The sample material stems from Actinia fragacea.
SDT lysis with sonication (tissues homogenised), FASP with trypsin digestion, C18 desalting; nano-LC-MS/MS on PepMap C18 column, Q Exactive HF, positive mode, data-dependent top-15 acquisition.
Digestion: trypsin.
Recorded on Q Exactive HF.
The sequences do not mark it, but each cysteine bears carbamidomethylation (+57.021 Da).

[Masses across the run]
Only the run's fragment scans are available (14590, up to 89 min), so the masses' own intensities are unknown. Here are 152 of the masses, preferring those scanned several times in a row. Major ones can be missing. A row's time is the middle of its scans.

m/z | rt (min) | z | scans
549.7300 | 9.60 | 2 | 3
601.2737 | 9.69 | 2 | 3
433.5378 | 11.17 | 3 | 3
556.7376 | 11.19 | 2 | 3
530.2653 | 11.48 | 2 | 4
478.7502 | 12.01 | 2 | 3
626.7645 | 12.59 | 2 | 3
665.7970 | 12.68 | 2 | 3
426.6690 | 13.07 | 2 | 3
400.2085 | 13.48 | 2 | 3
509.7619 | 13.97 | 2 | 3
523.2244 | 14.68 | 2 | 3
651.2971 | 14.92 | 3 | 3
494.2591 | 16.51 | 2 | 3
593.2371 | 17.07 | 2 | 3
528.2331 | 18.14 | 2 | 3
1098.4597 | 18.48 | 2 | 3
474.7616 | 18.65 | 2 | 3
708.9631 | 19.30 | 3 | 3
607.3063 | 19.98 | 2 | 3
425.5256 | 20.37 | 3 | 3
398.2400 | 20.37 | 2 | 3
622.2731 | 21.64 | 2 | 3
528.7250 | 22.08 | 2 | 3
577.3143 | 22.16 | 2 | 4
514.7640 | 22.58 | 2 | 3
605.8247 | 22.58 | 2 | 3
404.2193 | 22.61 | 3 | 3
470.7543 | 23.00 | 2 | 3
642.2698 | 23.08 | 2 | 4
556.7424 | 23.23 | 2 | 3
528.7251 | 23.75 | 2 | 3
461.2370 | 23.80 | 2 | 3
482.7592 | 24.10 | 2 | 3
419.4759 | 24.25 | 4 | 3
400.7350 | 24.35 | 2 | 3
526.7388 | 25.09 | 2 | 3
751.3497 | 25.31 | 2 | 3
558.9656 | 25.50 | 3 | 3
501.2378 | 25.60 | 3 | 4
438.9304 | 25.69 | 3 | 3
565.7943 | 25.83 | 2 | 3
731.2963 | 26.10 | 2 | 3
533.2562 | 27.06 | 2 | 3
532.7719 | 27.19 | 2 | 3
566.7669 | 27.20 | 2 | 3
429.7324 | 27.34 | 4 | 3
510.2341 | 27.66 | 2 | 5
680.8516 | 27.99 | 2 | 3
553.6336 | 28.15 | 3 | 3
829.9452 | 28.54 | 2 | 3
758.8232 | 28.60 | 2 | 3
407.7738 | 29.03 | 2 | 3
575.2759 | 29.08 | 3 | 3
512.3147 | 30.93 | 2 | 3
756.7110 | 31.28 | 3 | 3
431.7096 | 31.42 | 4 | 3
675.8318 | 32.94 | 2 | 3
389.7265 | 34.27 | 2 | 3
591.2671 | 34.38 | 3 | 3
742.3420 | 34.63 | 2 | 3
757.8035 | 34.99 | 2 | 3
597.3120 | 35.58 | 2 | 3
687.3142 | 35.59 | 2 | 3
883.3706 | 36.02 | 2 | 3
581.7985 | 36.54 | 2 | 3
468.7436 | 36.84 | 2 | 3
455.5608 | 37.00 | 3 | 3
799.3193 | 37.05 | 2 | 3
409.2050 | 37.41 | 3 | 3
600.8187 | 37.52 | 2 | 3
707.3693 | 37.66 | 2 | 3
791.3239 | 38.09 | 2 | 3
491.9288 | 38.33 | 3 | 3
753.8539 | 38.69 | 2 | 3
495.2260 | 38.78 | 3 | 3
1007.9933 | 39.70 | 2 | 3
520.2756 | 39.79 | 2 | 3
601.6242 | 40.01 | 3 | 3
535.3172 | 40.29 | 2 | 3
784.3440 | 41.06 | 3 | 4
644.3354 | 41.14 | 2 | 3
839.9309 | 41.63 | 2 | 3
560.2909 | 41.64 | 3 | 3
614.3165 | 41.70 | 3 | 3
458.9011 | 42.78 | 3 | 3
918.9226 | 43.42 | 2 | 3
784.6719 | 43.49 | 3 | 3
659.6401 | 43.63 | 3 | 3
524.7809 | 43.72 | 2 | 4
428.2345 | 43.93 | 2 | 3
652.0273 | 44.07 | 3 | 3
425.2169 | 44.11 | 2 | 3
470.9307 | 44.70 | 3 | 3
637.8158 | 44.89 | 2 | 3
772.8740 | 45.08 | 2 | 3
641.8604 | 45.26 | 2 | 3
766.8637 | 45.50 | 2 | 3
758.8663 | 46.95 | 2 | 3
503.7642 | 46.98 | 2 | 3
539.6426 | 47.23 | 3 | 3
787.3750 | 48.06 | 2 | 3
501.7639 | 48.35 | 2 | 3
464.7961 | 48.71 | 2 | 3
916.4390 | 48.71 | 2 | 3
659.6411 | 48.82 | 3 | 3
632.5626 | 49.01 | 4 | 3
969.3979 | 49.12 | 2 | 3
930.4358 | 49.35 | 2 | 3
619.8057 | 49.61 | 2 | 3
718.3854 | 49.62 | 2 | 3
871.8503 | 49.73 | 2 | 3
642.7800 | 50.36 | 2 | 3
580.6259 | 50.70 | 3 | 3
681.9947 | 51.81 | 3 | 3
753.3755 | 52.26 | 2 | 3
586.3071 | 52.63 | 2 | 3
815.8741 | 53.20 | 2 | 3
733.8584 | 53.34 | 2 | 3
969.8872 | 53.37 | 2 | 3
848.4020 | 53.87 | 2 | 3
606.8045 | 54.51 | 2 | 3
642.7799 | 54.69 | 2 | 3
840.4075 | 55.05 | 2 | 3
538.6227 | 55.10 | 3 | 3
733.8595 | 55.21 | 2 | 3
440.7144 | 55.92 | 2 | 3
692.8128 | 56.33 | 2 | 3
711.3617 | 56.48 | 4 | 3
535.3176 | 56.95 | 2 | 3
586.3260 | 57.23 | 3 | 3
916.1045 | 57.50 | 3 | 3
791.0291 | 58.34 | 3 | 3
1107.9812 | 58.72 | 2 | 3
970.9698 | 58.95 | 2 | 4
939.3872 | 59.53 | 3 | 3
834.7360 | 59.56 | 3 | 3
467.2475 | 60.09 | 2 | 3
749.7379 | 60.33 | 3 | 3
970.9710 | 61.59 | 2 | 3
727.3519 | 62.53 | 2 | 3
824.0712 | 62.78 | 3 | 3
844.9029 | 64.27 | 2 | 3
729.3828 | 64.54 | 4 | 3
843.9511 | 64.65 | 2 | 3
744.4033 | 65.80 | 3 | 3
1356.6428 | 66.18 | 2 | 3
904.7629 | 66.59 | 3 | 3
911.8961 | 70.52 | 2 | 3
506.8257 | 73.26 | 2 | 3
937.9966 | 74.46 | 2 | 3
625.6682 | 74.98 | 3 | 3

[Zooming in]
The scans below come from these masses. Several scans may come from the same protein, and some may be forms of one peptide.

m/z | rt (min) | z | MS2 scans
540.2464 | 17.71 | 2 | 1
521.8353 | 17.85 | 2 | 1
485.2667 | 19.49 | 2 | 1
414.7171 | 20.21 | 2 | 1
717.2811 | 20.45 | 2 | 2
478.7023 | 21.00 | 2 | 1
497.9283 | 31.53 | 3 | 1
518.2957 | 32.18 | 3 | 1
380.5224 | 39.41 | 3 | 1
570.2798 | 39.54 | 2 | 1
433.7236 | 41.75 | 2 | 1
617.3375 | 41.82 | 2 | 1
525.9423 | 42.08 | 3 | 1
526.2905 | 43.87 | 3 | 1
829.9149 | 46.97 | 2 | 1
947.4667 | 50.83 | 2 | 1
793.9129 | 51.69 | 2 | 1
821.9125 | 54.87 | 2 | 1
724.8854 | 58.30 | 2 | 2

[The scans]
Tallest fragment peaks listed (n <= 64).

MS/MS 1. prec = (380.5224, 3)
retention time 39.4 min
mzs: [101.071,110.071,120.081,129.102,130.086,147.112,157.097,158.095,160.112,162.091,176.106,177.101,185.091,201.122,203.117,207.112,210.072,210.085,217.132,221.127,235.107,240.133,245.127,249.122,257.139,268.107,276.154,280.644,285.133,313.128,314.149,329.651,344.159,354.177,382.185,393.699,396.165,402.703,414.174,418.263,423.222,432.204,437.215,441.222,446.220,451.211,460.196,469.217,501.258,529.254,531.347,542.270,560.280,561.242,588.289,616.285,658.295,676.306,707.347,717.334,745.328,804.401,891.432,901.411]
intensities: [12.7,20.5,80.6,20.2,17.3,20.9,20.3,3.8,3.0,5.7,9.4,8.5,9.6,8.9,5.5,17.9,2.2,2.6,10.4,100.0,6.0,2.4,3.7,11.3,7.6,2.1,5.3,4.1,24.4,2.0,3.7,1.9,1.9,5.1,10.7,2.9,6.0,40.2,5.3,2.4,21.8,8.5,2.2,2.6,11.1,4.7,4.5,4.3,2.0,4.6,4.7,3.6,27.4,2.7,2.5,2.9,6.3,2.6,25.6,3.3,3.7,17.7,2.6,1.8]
Sequences that fit: {"TFSPFHFEK": 0.99}
From: Ectonucleoside triphosphate diphosphohydrolase 1-like (LOC116307083, A0A6P8J528, Actinia tenebrosa)
Peak assignments:
| m/z | ion |
|---|---|
| 147.112 | y1 +K |
| 276.154 | y2 +E |
| 423.222 | y3 +F |
| 560.280 | y4 +H |
| 280.644 | y4^2 |
| 707.347 | y5 +F |
| 354.177 | y5^2 |
| 804.401 | y6 +P |
| 402.703 | y6^2 |
| 891.432 | y7 +S |
| 446.220 | y7^2 |
| 249.122 | b2 +TF |
| 717.334 | b6 |
| 129.102 | y1-18 |
| 130.086 | y1-17 |
| 542.270 | y4-18 |
| 393.699 | y6-18^2 |
| 437.215 | y7-18^2 |
| 221.127 | a2 |
| 157.097 | internal-SP-28 |
| 185.091 | internal-SP |
| 207.112 | internal-FS-28 |
| 217.132 | internal-PF-28 |
| 235.107 | internal-FS |
| 245.127 | internal-PF |
| 257.139 | internal-FH-28 |
| 285.133 | internal-FH |
| 382.185 | internal-PFH |
| 396.165 | internal-HFE-18 |
| 414.174 | internal-HFE |
| 432.204 | internal-FHF |
| 469.217 | internal-SPFH |
| 529.254 | internal-PFHF |
| 561.242 | internal-FHFE |
| 658.295 | internal-PFHFE |
| 110.071 | H immonium |
| 120.081 | F immonium |

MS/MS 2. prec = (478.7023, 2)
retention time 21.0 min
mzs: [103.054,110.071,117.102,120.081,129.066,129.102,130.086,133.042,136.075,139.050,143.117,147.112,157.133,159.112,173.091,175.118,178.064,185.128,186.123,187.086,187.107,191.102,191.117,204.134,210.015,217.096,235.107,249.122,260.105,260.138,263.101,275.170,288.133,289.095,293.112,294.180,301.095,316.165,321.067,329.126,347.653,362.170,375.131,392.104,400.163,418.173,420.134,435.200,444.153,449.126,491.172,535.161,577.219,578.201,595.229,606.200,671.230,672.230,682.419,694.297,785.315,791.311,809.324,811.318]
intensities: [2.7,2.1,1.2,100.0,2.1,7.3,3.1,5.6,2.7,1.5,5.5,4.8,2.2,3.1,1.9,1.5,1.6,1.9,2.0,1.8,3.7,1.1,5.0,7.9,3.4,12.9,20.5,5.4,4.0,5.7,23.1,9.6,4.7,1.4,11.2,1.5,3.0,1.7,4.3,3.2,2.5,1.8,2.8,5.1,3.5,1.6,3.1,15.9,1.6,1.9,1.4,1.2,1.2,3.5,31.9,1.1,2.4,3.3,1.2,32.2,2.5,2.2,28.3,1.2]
Sequences that fit: {"FDVCCAGK": 0.99}
From: Galaxin-like (LOC116308923, A0A6P8J5B9, Actinia tenebrosa)
Peak assignments:
| m/z | ion |
|---|---|
| 147.112 | y1 +K |
| 204.134 | y2 +G |
| 275.170 | y3 +A |
| 435.200 | y4 +C |
| 595.229 | y5 +C |
| 694.297 | y6 +V |
| 347.653 | y6^2 |
| 809.324 | y7 +D |
| 263.101 | b2 +FD |
| 362.170 | b3 +V |
| 129.102 | y1-18 |
| 130.086 | y1-17 |
| 186.123 | y2-18 |
| 187.107 | y2-17 |
| 418.173 | y4-17 |
| 578.201 | y5-17 |
| 791.311 | y7-18 |
| 235.107 | a2 |
| 129.066 | internal-AG |
| 260.105 | internal-VC |
| 289.095 | internal-CAG |
| 321.067 | internal-CC |
| 375.131 | internal-DVC |
| 392.104 | internal-CCA |
| 420.134 | internal-VCC |
| 449.126 | internal-CCAG |
| 491.172 | internal-VCCA |
| 535.161 | internal-DVCC |
| 120.081 | F immonium |
| 133.042 | C(cam) immonium |

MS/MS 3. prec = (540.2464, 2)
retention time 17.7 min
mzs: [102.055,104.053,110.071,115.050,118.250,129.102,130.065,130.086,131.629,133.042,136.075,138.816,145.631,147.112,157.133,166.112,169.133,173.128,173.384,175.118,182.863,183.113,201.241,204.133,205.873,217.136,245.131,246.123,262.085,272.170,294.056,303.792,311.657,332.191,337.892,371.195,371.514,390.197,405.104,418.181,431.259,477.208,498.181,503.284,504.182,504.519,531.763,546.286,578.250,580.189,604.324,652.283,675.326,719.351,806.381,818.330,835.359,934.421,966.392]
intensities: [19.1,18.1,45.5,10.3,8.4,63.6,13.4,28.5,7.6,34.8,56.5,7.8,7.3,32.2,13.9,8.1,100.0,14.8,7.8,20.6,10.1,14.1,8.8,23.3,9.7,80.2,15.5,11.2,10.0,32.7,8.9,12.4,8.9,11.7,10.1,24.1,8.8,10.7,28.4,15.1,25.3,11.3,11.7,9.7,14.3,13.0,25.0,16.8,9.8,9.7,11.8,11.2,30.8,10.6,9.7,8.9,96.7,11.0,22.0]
Sequences that fit: {"LMCEDVQGK": 0.99}
From: Small ribosomal subunit protein eS1 (LOC116287354, A0A6P8H362, Actinia tenebrosa)
Peak assignments:
| m/z | ion |
|---|---|
| 147.112 | y1 +K |
| 204.133 | y2 +G |
| 332.191 | y3 +Q |
| 431.259 | y4 +V |
| 546.286 | y5 +D |
| 675.326 | y6 +E |
| 835.359 | y7 +C |
| 418.181 | y7^2 |
| 966.392 | y8 +M |
| 245.131 | b2 +LM |
| 129.102 | y1-18 |
| 130.086 | y1-17 |
| 818.330 | y7-17 |
| 217.136 | a2 |
| 405.104 | internal-CED |
| 102.055 | E immonium |
| 104.053 | M immonium |
| 133.042 | C(cam) immonium |

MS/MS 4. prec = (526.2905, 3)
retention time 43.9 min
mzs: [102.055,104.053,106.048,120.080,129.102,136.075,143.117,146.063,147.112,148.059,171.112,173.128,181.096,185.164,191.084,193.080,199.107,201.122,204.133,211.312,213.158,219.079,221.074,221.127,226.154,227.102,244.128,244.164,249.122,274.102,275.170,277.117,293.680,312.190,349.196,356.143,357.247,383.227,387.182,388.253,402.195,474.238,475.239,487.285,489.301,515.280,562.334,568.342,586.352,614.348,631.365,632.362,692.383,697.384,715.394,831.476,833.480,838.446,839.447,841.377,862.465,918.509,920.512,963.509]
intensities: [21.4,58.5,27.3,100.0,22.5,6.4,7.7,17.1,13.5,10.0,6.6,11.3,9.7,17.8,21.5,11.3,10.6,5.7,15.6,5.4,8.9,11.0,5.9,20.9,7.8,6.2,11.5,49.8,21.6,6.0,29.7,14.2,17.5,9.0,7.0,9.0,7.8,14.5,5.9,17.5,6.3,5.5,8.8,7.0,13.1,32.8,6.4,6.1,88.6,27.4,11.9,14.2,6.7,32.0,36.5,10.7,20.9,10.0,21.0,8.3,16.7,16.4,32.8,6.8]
Sequences that fit: {"KDSALVTFEPTLAGK": 0.99}
From: Ectonucleoside triphosphate diphosphohydrolase 1-like (LOC116307083, A0A6P8J528, Actinia tenebrosa)
Peak assignments:
| m/z | ion |
|---|---|
| 147.112 | y1 +K |
| 204.133 | y2 +G |
| 275.170 | y3 +A |
| 388.253 | y4 +L |
| 489.301 | y5 +T |
| 586.352 | y6 +P |
| 293.680 | y6^2 |
| 963.509 | y9 +TFE |
| 244.128 | b2 +KD |
| 402.195 | b4 +SA |
| 515.280 | b5 +L |
| 614.348 | b6 +V |
| 715.394 | b7 +T |
| 862.465 | b8 +F |
| 129.102 | y1-18 |
| 568.342 | y6-18 |
| 227.102 | b2-17 |
| 697.384 | b7-18 |
| 349.196 | b7-18^2 |
| 487.285 | a5 |
| 171.112 | internal-PT-28 |
| 173.128 | internal-VT-28 |
| 181.096 | internal-PT-18 |
| 185.164 | internal-LV-28 |
| 199.107 | internal-PT |
| 201.122 | internal-VT |
| 213.158 | internal-LV |
| 221.127 | internal-TF-28 |
| 249.122 | internal-TF |
| 274.102 | internal-DSA |
| 277.117 | internal-FE |
| 312.190 | internal-PTL |
| 383.227 | internal-PTLA |
| 102.055 | E immonium |
| 120.080 | F immonium |

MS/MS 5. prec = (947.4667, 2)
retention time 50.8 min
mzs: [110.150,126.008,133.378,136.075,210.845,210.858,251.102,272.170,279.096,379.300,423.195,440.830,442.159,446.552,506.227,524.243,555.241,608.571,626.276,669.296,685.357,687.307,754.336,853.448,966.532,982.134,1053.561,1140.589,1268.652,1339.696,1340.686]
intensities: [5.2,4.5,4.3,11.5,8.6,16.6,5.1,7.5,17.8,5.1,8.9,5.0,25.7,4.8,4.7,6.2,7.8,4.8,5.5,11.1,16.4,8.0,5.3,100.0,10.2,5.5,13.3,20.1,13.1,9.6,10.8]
Sequences that fit: unknown

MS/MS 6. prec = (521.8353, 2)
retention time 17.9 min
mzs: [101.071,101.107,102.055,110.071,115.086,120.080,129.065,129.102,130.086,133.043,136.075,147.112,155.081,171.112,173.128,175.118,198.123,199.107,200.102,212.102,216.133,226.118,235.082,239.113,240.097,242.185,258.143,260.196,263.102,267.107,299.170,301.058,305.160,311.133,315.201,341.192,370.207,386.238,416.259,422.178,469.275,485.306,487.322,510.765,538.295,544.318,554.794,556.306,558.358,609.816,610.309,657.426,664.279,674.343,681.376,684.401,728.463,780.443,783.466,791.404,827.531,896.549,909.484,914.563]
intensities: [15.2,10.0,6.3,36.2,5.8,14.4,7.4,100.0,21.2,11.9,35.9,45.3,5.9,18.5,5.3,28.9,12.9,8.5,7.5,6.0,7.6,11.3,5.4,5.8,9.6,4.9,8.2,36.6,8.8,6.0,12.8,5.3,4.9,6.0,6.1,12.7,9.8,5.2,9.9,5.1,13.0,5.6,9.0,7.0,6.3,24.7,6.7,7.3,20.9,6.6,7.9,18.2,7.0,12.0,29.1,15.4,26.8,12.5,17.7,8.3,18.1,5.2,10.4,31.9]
Sequences that fit: {"KSQIVQVIK": 0.90}
From: Coiled-coil domain-containing protein 86 (LOC116290369, A0A6P8HKM5, Actinia tenebrosa)
Peak assignments:
| m/z | ion |
|---|---|
| 147.112 | y1 +K |
| 260.196 | y2 +I |
| 487.322 | y4 +QV |
| 827.531 | y7 +QIV |
| 914.563 | y8 +S |
| 216.133 | b2 +KS |
| 684.401 | b6 |
| 783.466 | b7 +V |
| 896.549 | b8 +I |
| 129.102 | y1-18 |
| 130.086 | y1-17 |
| 242.185 | y2-18 |
| 198.123 | b2-18 |
| 199.107 | b2-17 |
| 101.107 | a1 |
| 469.275 | internal-QIVQ |
| 101.071 | Q immonium |

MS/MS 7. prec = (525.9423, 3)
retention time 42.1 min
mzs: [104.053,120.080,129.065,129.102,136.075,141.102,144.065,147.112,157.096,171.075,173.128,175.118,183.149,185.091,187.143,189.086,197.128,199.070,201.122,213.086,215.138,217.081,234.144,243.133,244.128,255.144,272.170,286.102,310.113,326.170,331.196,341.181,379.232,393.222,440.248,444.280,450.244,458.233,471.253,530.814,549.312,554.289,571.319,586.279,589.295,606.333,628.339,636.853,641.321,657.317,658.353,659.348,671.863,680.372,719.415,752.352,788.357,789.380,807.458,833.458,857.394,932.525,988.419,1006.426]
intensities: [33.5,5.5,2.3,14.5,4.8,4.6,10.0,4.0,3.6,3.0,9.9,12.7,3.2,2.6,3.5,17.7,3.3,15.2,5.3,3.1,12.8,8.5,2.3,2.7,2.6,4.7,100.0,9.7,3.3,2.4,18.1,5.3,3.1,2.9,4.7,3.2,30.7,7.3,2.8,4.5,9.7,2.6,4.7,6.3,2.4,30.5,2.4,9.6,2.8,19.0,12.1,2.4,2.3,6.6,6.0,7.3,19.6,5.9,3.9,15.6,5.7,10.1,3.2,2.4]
Sequences that fit: {"DTSPDKVNLGVGAFR": 0.99}
From: Aspartate aminotransferase (LOC116291719, A0A6P8HQA5, Actinia tenebrosa)
Peak assignments:
| m/z | ion |
|---|---|
| 175.118 | y1 +R |
| 393.222 | y3 +AF |
| 450.244 | y4 +G |
| 549.312 | y5 +V |
| 606.333 | y6 +G |
| 719.415 | y7 +L |
| 833.458 | y8 +N |
| 932.525 | y9 +V |
| 530.814 | y10^2 +K |
| 636.853 | y12^2 +PD |
| 680.372 | y13^2 +S |
| 217.081 | b2 +DT |
| 857.394 | b8 |
| 628.339 | y12-17^2 |
| 199.070 | b2-18 |
| 286.102 | b3-18 |
| 189.086 | a2 |
| 341.181 | internal-PDK |
| 440.248 | internal-PDKV |
| 554.289 | internal-PDKVN |
| 120.080 | F immonium |
Looks chimeric with: KQDVDAMMSLADPR [z=3] - y2 272.170, y4 458.233, b4 471.253, y5 571.319, b5 586.279, b6 657.317, y6 658.353, b7 788.357, b9 1006.426

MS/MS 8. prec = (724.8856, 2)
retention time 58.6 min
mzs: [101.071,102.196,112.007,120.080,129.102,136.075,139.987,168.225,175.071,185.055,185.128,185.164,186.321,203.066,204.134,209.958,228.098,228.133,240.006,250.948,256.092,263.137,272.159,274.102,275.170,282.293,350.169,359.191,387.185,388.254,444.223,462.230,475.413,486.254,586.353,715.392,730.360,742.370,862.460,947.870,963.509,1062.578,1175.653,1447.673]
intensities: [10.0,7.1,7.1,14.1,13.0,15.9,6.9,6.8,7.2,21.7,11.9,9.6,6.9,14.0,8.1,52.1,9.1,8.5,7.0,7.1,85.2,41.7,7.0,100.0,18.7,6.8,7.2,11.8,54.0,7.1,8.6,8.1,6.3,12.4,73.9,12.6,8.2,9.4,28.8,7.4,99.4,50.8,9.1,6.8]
Compared with scan 4, this peptide measures about 128.09 Da lighter. Shared peaks include scan 4's y2, y3, y4, y6 and y9. Shifted by that mass: scan 4's b4 to 274.102 (b3 here), b5 to 387.185 (b4 here), b6 to 486.254 (b5 here).
Sequences that fit: {"DSALVTFEPTLAGK": 0.99}
From: Ectonucleoside triphosphate diphosphohydrolase 1-like (LOC116307083, A0A6P8J528, Actinia tenebrosa)
Peak assignments:
| m/z | ion |
|---|---|
| 204.134 | y2 +GK |
| 275.170 | y3 +A |
| 388.254 | y4 +L |
| 586.353 | y6 +PT |
| 715.392 | y7 +E |
| 862.460 | y8 +F |
| 963.509 | y9 +T |
| 1062.578 | y10 +V |
| 1175.653 | y11 +L |
| 203.066 | b2 +DS |
| 274.102 | b3 +A |
| 387.185 | b4 +L |
| 486.254 | b5 +V |
| 129.102 | y1-18 |
| 185.055 | b2-18 |
| 256.092 | b3-18 |
| 175.071 | a2 |
| 359.191 | a4 |
| 185.128 | internal-AL |
| 272.159 | internal-SAL |
| 120.080 | F immonium |

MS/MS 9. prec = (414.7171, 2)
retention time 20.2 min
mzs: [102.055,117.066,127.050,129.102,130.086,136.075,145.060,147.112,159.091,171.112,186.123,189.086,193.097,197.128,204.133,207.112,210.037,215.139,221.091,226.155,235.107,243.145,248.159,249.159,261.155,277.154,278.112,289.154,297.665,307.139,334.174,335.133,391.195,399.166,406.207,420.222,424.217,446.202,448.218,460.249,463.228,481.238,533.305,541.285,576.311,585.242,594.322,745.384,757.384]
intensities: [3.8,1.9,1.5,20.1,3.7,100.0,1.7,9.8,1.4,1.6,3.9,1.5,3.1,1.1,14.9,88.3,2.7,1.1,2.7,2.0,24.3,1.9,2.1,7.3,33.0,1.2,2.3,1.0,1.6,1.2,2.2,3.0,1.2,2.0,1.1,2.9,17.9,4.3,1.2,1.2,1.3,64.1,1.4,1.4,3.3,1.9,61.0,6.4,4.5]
Sequences that fit: {"YAKMSTK": 0.35, "FSSVFNK": 0.05, "another sequence or form": 0.60}
From: Trichohyalin-like (LOC116293435, A0A6P8HLV7, Actinia tenebrosa), if the peptide is right
Peak assignments (best match):
| m/z | ion |
|---|---|
| 147.112 | y1 +K |
| 248.159 | y2 +T |
| 594.322 | y5 +KMS |
| 297.665 | y5^2 |
| 235.107 | b2 +YA |
| 129.102 | y1-18 |
| 130.086 | y1-17 |
| 448.218 | y4-18 |
| 576.311 | y5-18 |
| 289.154 | y5-17^2 |
| 207.112 | a2 |
| 406.207 | parent-17^2 |
| 189.086 | internal-ST |
| 136.075 | Y immonium |

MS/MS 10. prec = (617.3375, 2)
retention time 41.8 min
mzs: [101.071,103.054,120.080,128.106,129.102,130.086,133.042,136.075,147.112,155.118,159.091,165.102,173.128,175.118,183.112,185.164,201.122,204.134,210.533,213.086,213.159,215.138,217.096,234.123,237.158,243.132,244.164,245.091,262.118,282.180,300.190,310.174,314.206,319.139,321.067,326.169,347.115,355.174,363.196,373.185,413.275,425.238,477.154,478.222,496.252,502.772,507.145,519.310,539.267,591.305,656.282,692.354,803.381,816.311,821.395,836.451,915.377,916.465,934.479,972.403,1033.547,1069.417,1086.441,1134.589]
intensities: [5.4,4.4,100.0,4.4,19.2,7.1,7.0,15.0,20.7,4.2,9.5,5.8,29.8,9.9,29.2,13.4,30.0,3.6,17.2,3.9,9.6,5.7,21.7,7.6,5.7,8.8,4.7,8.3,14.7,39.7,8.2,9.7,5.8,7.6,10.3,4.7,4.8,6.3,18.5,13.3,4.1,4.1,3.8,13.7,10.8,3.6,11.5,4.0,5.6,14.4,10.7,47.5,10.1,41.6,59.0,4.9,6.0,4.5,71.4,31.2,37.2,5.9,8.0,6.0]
Sequences that fit: {"VTVLETIDTSR": 0.99}
From: Uncharacterized protein LOC116306425 isoform X1 (LOC116306425, A0A6P8IYU9, Actinia tenebrosa)
Peak assignments:
| m/z | ion |
|---|---|
| 175.118 | y1 +R |
| 363.196 | y3 +TS |
| 478.222 | y4 +D |
| 591.305 | y5 +I |
| 692.354 | y6 +T |
| 821.395 | y7 +E |
| 934.479 | y8 +L |
| 1033.547 | y9 +V |
| 1134.589 | y10 +T |
| 201.122 | b2 +VT |
| 300.190 | b3 +V |
| 413.275 | b4 +L |
| 803.381 | y7-18 |
| 916.465 | y8-18 |
| 183.112 | b2-18 |
| 282.180 | b3-18 |
| 173.128 | a2 |
| 185.164 | internal-VL-28 |
| 213.159 | internal-VL |
| 215.138 | internal-TI |
| 243.132 | internal-LE |
| 314.206 | internal-TVL |

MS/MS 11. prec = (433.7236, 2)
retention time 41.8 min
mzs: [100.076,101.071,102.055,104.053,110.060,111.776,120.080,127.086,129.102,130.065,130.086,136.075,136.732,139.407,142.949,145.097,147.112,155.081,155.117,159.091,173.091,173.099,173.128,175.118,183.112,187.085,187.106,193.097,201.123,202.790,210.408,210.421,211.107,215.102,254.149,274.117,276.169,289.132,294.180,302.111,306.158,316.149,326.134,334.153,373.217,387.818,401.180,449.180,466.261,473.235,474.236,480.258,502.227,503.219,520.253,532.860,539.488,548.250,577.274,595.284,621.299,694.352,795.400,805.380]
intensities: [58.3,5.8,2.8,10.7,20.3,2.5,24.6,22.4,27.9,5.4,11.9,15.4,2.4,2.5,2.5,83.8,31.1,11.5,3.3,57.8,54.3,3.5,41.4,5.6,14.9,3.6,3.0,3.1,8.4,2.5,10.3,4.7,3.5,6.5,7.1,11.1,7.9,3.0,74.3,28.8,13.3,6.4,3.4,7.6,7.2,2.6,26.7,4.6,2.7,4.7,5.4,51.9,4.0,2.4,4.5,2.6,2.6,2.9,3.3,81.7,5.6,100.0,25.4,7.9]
Sequences that fit: {"ATVDWFK": 0.99}
From: Inorganic pyrophosphatase (LOC116288228, A0A6P8HE66, Actinia tenebrosa)
Peak assignments:
| m/z | ion |
|---|---|
| 147.112 | y1 +K |
| 294.180 | y2 +F |
| 480.258 | y3 +W |
| 595.284 | y4 +D |
| 694.352 | y5 +V |
| 795.400 | y6 +T |
| 173.091 | b2 +AT |
| 129.102 | y1-18 |
| 130.086 | y1-17 |
| 276.169 | y2-18 |
| 577.274 | y4-18 |
| 155.081 | b2-18 |
| 254.149 | b3-18 |
| 145.097 | a2 |
| 173.128 | internal-TV-28 |
| 183.112 | internal-TV-18 |
| 187.106 | internal-VD-28 |
| 201.123 | internal-TV |
| 215.102 | internal-VD |
| 274.117 | internal-DW-28 |
| 302.111 | internal-DW |
| 306.158 | internal-WF-28 |
| 316.149 | internal-TVD |
| 334.153 | internal-WF |
| 401.180 | internal-VDW |
| 449.180 | internal-DWF |
| 502.227 | internal-TVDW |
| 548.250 | internal-VDWF |
| 120.080 | F immonium |
| 159.091 | W immonium |

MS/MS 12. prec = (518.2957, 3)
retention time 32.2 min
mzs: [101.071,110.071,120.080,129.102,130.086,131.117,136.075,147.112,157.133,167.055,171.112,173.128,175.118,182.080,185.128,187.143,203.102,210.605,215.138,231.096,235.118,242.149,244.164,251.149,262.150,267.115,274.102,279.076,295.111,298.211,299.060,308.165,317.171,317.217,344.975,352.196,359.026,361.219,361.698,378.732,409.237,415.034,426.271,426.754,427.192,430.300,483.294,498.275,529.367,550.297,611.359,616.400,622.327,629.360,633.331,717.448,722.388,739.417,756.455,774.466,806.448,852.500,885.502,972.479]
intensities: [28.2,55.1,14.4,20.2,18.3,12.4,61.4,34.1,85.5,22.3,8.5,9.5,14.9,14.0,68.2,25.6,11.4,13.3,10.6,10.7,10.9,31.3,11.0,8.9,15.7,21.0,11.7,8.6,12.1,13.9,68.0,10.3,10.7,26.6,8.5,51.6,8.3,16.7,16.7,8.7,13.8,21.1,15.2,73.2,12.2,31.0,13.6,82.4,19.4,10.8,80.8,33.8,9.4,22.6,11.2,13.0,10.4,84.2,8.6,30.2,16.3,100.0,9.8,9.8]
Sequences that fit: {"TLHPTTQGTSVLGIK": 0.99}
From: Proteasome subunit beta (LOC116306406, A0A6P8J431, Actinia tenebrosa)
Peak assignments:
| m/z | ion |
|---|---|
| 147.112 | y1 +K |
| 317.217 | y3 +GI |
| 430.300 | y4 +L |
| 529.367 | y5 +V |
| 616.400 | y6 +S |
| 717.448 | y7 +T |
| 774.466 | y8 +G |
| 215.138 | b2 +TL |
| 352.196 | b3 +H |
| 550.297 | b5 +PT |
| 129.102 | y1-18 |
| 130.086 | y1-17 |
| 756.455 | y8-18 |
| 378.732 | y8-18^2 |
| 885.502 | y9-17 |
| 633.331 | b6-18 |
| 317.171 | b6-18^2 |
| 187.143 | a2 |
| 101.071 | Q immonium |
| 110.071 | H immonium |

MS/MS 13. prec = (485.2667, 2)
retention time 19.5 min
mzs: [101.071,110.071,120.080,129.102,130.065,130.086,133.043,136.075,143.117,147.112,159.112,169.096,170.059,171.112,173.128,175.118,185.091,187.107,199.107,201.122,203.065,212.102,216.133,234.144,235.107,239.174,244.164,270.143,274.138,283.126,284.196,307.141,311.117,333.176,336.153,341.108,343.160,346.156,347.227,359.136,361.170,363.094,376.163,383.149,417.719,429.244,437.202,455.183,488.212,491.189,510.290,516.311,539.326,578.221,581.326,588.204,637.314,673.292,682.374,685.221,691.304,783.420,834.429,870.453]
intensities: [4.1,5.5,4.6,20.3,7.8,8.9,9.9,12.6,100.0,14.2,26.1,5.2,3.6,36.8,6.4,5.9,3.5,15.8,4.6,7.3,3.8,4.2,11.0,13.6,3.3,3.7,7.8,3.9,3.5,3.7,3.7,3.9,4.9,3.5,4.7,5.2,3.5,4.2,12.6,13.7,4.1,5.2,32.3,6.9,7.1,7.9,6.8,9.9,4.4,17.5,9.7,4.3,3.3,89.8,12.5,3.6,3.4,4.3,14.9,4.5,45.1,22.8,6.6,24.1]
Sequences that fit: {"VSTTAYISK": 0.99}
From: Aspartate aminotransferase (LOC116291719, A0A6P8HQA5, Actinia tenebrosa)
Peak assignments:
| m/z | ion |
|---|---|
| 147.112 | y1 +K |
| 234.144 | y2 +S |
| 347.227 | y3 +I |
| 510.290 | y4 +Y |
| 581.326 | y5 +A |
| 682.374 | y6 +T |
| 783.420 | y7 +T |
| 870.453 | y8 +S |
| 187.107 | b2 +VS |
| 129.102 | y1-18 |
| 130.086 | y1-17 |
| 216.133 | y2-18 |
| 333.176 | y6-17^2 |
| 169.096 | b2-18 |
| 270.143 | b3-18 |
| 159.112 | a2 |
| 274.138 | internal-TTA |
| 336.153 | internal-TAY |
| 361.170 | internal-STTA |
| 437.202 | internal-TTAY |
| 136.075 | Y immonium |

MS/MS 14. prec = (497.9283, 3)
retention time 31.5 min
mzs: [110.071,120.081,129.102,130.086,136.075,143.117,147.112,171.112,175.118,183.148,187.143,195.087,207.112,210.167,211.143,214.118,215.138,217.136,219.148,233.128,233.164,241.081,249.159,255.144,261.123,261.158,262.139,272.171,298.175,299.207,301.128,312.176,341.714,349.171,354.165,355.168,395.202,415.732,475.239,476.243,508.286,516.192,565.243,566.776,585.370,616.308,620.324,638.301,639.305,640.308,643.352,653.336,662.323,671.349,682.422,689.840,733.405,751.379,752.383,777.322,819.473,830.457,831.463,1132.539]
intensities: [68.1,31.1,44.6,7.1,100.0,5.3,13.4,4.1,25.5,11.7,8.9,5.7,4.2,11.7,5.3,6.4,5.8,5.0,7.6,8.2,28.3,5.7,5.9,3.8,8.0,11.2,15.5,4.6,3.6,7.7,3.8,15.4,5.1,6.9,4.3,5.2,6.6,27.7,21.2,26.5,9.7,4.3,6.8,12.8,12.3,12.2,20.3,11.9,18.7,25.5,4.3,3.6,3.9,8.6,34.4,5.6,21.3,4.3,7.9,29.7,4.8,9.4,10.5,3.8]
Sequences that fit: {"IFVGGLKPDTSDDK": 0.99}
From: Heterogeneous nuclear ribonucleoprotein D-like isoform X1 (LOC116293308, A0A6P8HNI8, Actinia tenebrosa)
Peak assignments:
| m/z | ion |
|---|---|
| 147.112 | y1 +K |
| 262.139 | y2 +D |
| 565.243 | y5 +TSD |
| 777.322 | y7 +PD |
| 1132.539 | y11 |
| 566.776 | y11^2 |
| 616.308 | y12^2 +V |
| 689.840 | y13^2 +F |
| 261.158 | b2 +IF |
| 129.102 | y1-18 |
| 130.086 | y1-17 |
| 233.164 | a2 |
| 214.118 | internal-VGG |
| 299.207 | internal-GLK |
| 516.192 | internal-PDTSD |
| 120.081 | F immonium |

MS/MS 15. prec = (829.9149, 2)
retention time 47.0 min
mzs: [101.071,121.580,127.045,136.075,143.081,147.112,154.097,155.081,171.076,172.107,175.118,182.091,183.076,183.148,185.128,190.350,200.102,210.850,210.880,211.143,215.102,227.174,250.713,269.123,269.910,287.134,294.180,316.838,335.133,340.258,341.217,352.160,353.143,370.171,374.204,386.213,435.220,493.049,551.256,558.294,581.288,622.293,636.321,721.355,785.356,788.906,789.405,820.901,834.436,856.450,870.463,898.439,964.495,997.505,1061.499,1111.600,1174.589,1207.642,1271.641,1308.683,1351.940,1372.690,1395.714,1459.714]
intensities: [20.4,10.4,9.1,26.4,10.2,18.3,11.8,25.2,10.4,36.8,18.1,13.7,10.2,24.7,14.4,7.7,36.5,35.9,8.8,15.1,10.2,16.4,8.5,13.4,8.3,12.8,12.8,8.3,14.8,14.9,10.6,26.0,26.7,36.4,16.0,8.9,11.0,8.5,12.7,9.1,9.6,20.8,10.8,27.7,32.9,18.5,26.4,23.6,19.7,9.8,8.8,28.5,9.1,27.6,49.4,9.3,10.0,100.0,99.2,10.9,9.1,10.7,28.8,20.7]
Sequences that fit: {"QASTPIYLYATAGM[+15.9949]R": 0.99}
From: a variant or close relative of Ectonucleoside triphosphate diphosphohydrolase 1-like (LOC116307083, A0A6P8J528, Actinia tenebrosa)
Peak assignments:
| m/z | ion |
|---|---|
| 175.118 | y1 +R |
| 551.256 | y5 |
| 622.293 | y6 +A |
| 785.356 | y7 +Y |
| 898.439 | y8 +L |
| 1061.499 | y9 +Y |
| 1174.589 | y10 +I |
| 1271.641 | y11 +P |
| 636.321 | y11^2 |
| 1372.690 | y12 +T |
| 1459.714 | y13 +S |
| 200.102 | b2 +QA |
| 287.134 | b3 +S |
| 386.213 | y4-64 |
| 558.294 | y6-64 |
| 834.436 | y8-64 |
| 997.505 | y9-64 |
| 1207.642 | y11-64 |
| 1308.683 | y12-64 |
| 1395.714 | y13-64 |
| 721.355 | y13-18^2 |
| 182.091 | b2-18 |
| 183.076 | b2-17 |
| 269.123 | b3-18 |
| 370.171 | b4-18 |
| 581.288 | b6-17 |
| 856.450 | b8-18 |
| 101.071 | a1 |
| 172.107 | a2 |
| 820.901 | parent-18^2 |
| 183.148 | internal-PI-28 |
| 211.143 | internal-PI |
| 374.204 | internal-PIY |
| 136.075 | Y immonium |

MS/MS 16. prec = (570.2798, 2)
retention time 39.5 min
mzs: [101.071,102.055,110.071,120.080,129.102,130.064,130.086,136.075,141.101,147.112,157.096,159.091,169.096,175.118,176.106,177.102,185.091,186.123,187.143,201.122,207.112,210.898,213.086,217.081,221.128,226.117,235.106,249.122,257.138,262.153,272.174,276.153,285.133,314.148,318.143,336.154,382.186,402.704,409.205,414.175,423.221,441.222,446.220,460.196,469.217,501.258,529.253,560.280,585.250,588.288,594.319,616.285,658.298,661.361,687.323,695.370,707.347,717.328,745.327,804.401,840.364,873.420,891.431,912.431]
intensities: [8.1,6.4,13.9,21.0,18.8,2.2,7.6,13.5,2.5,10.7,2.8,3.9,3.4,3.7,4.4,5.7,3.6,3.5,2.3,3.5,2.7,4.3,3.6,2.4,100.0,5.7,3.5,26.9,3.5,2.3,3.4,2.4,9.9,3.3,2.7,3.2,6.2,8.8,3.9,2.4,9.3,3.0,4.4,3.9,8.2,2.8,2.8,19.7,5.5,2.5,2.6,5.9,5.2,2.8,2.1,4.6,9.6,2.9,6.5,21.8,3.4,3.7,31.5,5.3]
The same neutral mass as scan 1, at another charge and at about the same time. Shared peaks include scan 1's y2, y3, y4, y5, y6, y6^2, y7 and y7^2.
Sequences that fit: {"TFSPFHFEK": 0.99}
From: Ectonucleoside triphosphate diphosphohydrolase 1-like (LOC116307083, A0A6P8J528, Actinia tenebrosa)
Peak assignments:
| m/z | ion |
|---|---|
| 147.112 | y1 +K |
| 276.153 | y2 +E |
| 423.221 | y3 +F |
| 560.280 | y4 +H |
| 707.347 | y5 +F |
| 804.401 | y6 +P |
| 402.704 | y6^2 |
| 891.431 | y7 +S |
| 446.220 | y7^2 |
| 249.122 | b2 +TF |
| 336.154 | b3 +S |
| 717.328 | b6 +PFH |
| 129.102 | y1-18 |
| 130.086 | y1-17 |
| 873.420 | y7-18 |
| 318.143 | b3-18 |
| 221.128 | a2 |
| 157.096 | internal-SP-28 |
| 185.091 | internal-SP |
| 207.112 | internal-FS-28 |
| 235.106 | internal-FS |
| 257.138 | internal-FH-28 |
| 285.133 | internal-FH |
| 382.186 | internal-PFH |
| 414.175 | internal-HFE |
| 469.217 | internal-SPFH |
| 529.253 | internal-PFHF |
| 658.298 | internal-PFHFE |
| 102.055 | E immonium |
| 110.071 | H immonium |
| 120.080 | F immonium |

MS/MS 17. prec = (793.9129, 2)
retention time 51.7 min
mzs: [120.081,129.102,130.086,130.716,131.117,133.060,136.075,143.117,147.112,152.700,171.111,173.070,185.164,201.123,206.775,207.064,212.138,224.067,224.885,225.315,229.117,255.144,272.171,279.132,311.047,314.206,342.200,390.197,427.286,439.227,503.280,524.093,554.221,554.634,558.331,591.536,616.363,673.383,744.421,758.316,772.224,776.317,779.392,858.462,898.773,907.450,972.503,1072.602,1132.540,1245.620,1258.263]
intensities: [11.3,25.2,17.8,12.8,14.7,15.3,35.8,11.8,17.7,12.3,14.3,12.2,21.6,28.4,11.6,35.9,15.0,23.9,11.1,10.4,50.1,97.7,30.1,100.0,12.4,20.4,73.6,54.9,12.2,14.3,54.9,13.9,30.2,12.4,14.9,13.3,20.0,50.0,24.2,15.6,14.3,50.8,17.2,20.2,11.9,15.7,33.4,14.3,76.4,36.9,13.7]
Sequences that fit: {"LDILCNNAGIINEK": 0.99}
From: 15-hydroxyprostaglandin dehydrogenase [NAD(+)] (LOC116289825, A0A6P8HAI3, Actinia tenebrosa)
Peak assignments:
| m/z | ion |
|---|---|
| 147.112 | y1 +K |
| 390.197 | y3 +NE |
| 503.280 | y4 +I |
| 616.363 | y5 +I |
| 673.383 | y6 +G |
| 744.421 | y7 +A |
| 858.462 | y8 +N |
| 972.503 | y9 +N |
| 1132.540 | y10 +C |
| 1245.620 | y11 +L |
| 229.117 | b2 +LD |
| 342.200 | b3 +I |
| 129.102 | y1-18 |
| 130.086 | y1-17 |
| 201.123 | a2 |
| 314.206 | a3 |
| 143.117 | internal-GI-28 |
| 171.111 | internal-GI |

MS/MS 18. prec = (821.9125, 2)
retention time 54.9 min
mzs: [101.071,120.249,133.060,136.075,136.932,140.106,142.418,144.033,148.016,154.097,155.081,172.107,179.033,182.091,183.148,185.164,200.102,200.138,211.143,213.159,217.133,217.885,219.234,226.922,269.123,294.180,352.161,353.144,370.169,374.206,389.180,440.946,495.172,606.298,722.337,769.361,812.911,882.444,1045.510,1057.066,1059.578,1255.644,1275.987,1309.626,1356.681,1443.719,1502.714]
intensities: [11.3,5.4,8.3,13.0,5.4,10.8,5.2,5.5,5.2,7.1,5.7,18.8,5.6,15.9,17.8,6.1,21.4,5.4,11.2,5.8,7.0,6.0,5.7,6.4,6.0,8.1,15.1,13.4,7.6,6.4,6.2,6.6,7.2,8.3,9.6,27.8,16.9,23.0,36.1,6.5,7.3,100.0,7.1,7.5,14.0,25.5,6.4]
Compared with scan 15, the neutral mass is about 16.00 Da lighter. Recurring here: scan 15's b2. Moved by the same mass: scan 15's y6 to 606.298, y7 to 769.361, y8 to 882.444, y9 to 1045.510, y11 to 1255.644.
Sequences that fit: {"QASTPIYLYATAGMR": 0.90}
From: a variant or close relative of Ectonucleoside triphosphate diphosphohydrolase 1-like (LOC116307083, A0A6P8J528, Actinia tenebrosa)
Peak assignments:
| m/z | ion |
|---|---|
| 606.298 | y6 |
| 769.361 | y7 +Y |
| 882.444 | y8 +L |
| 1045.510 | y9 +Y |
| 1255.644 | y11 +PI |
| 1356.681 | y12 +T |
| 1443.719 | y13 +S |
| 200.102 | b2 +QA |
| 182.091 | b2-18 |
| 269.123 | b3-18 |
| 370.169 | b4-18 |
| 101.071 | a1 |
| 172.107 | a2 |
| 812.911 | parent-18^2 |
| 183.148 | internal-PI-28 |
| 211.143 | internal-PI |
| 374.206 | internal-PIY |
| 136.075 | Y immonium |

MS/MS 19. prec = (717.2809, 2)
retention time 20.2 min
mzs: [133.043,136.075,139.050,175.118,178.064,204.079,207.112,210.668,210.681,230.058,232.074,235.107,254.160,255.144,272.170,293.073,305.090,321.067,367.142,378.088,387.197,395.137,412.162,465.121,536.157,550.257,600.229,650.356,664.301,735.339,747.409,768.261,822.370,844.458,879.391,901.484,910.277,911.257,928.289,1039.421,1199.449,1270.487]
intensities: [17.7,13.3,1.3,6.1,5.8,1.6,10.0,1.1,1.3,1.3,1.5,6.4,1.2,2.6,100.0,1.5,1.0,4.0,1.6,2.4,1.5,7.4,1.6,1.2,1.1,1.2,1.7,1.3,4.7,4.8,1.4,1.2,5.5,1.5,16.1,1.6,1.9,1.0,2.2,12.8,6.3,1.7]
Sequences that fit: {"YACCGSANYDPR": 0.99}
From: Galaxin-like (LOC116308923, A0A6P8J5B9, Actinia tenebrosa)
Peak assignments:
| m/z | ion |
|---|---|
| 175.118 | y1 +R |
| 272.170 | y2 +P |
| 387.197 | y3 +D |
| 550.257 | y4 +Y |
| 664.301 | y5 +N |
| 735.339 | y6 +A |
| 822.370 | y7 +S |
| 879.391 | y8 +G |
| 1039.421 | y9 +C |
| 1199.449 | y10 +C |
| 600.229 | y10^2 |
| 1270.487 | y11 +A |
| 235.107 | b2 +YA |
| 395.137 | b3 +C |
| 254.160 | y2-18 |
| 255.144 | y2-17 |
| 207.112 | a2 |
| 367.142 | a3 |
| 204.079 | internal-AC-28 |
| 232.074 | internal-AC |
| 293.073 | internal-CC-28 |
| 305.090 | internal-CGS |
| 321.067 | internal-CC |
| 378.088 | internal-CCG |
| 465.121 | internal-CCGS |
| 133.043 | C(cam) immonium |
| 136.075 | Y immonium |

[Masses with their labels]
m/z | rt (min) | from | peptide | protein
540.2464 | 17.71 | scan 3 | LMCEDVQGK | Small ribosomal subunit protein eS1 (A0A6P8H362)
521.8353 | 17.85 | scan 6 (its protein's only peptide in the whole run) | KSQIVQVIK | Coiled-coil domain-containing protein 86 (A0A6P8HKM5) (rests on one peptide)
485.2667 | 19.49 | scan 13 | VSTTAYISK | Aspartate aminotransferase (A0A6P8HQA5)
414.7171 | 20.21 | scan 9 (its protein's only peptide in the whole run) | YAKMSTK (only a guess) | Trichohyalin-like (A0A6P8HLV7), if the peptide is right (rests on one peptide)
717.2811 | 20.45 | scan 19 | YACCGSANYDPR | Galaxin-like (A0A6P8J5B9)
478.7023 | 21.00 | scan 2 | FDVCCAGK | Galaxin-like (A0A6P8J5B9)
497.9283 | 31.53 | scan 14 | IFVGGLKPDTSDDK | Heterogeneous nuclear ribonucleoprotein D-like isoform X1 (A0A6P8HNI8)
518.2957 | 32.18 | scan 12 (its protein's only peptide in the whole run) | TLHPTTQGTSVLGIK | Proteasome subunit beta (A0A6P8J431) (rests on one peptide)
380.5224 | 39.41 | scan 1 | TFSPFHFEK | Ectonucleoside triphosphate diphosphohydrolase 1-like (A0A6P8J528)
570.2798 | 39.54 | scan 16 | TFSPFHFEK | Ectonucleoside triphosphate diphosphohydrolase 1-like (A0A6P8J528)
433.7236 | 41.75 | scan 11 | ATVDWFK | Inorganic pyrophosphatase (A0A6P8HE66)
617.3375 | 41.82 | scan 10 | VTVLETIDTSR | Uncharacterized protein LOC116306425 isoform X1 (A0A6P8IYU9)
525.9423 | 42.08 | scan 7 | DTSPDKVNLGVGAFR | Aspartate aminotransferase (A0A6P8HQA5)
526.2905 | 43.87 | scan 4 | KDSALVTFEPTLAGK | Ectonucleoside triphosphate diphosphohydrolase 1-like (A0A6P8J528)
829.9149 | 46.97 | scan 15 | QASTPIYLYATAGM[+15.9949]R | a variant or close relative of Ectonucleoside triphosphate diphosphohydrolase 1-like (A0A6P8J528)
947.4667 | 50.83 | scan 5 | no label | -
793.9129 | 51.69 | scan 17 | LDILCNNAGIINEK | 15-hydroxyprostaglandin dehydrogenase [NAD(+)] (A0A6P8HAI3)
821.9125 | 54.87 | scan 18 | QASTPIYLYATAGMR | a variant or close relative of Ectonucleoside triphosphate diphosphohydrolase 1-like (A0A6P8J528)
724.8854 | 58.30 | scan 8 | DSALVTFEPTLAGK | Ectonucleoside triphosphate diphosphohydrolase 1-like (A0A6P8J528)

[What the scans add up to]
- Scans 1, 4, 8, 15, 16 and 18: 4 peptides of Ectonucleoside triphosphate diphosphohydrolase 1-like (LOC116307083, A0A6P8J528, Actinia tenebrosa) or of its close relatives.
- Scans 2 and 19: 2 peptides of Galaxin-like (LOC116308923, A0A6P8J5B9, Actinia tenebrosa). These scans cover residues 53-60 and 69-80 of its 202 residues.
- Scans 7 and 13: 2 peptides of Aspartate aminotransferase (LOC116291719, A0A6P8HQA5, Actinia tenebrosa). These scans cover residues 29-43 and 130-138 of its 413 residues.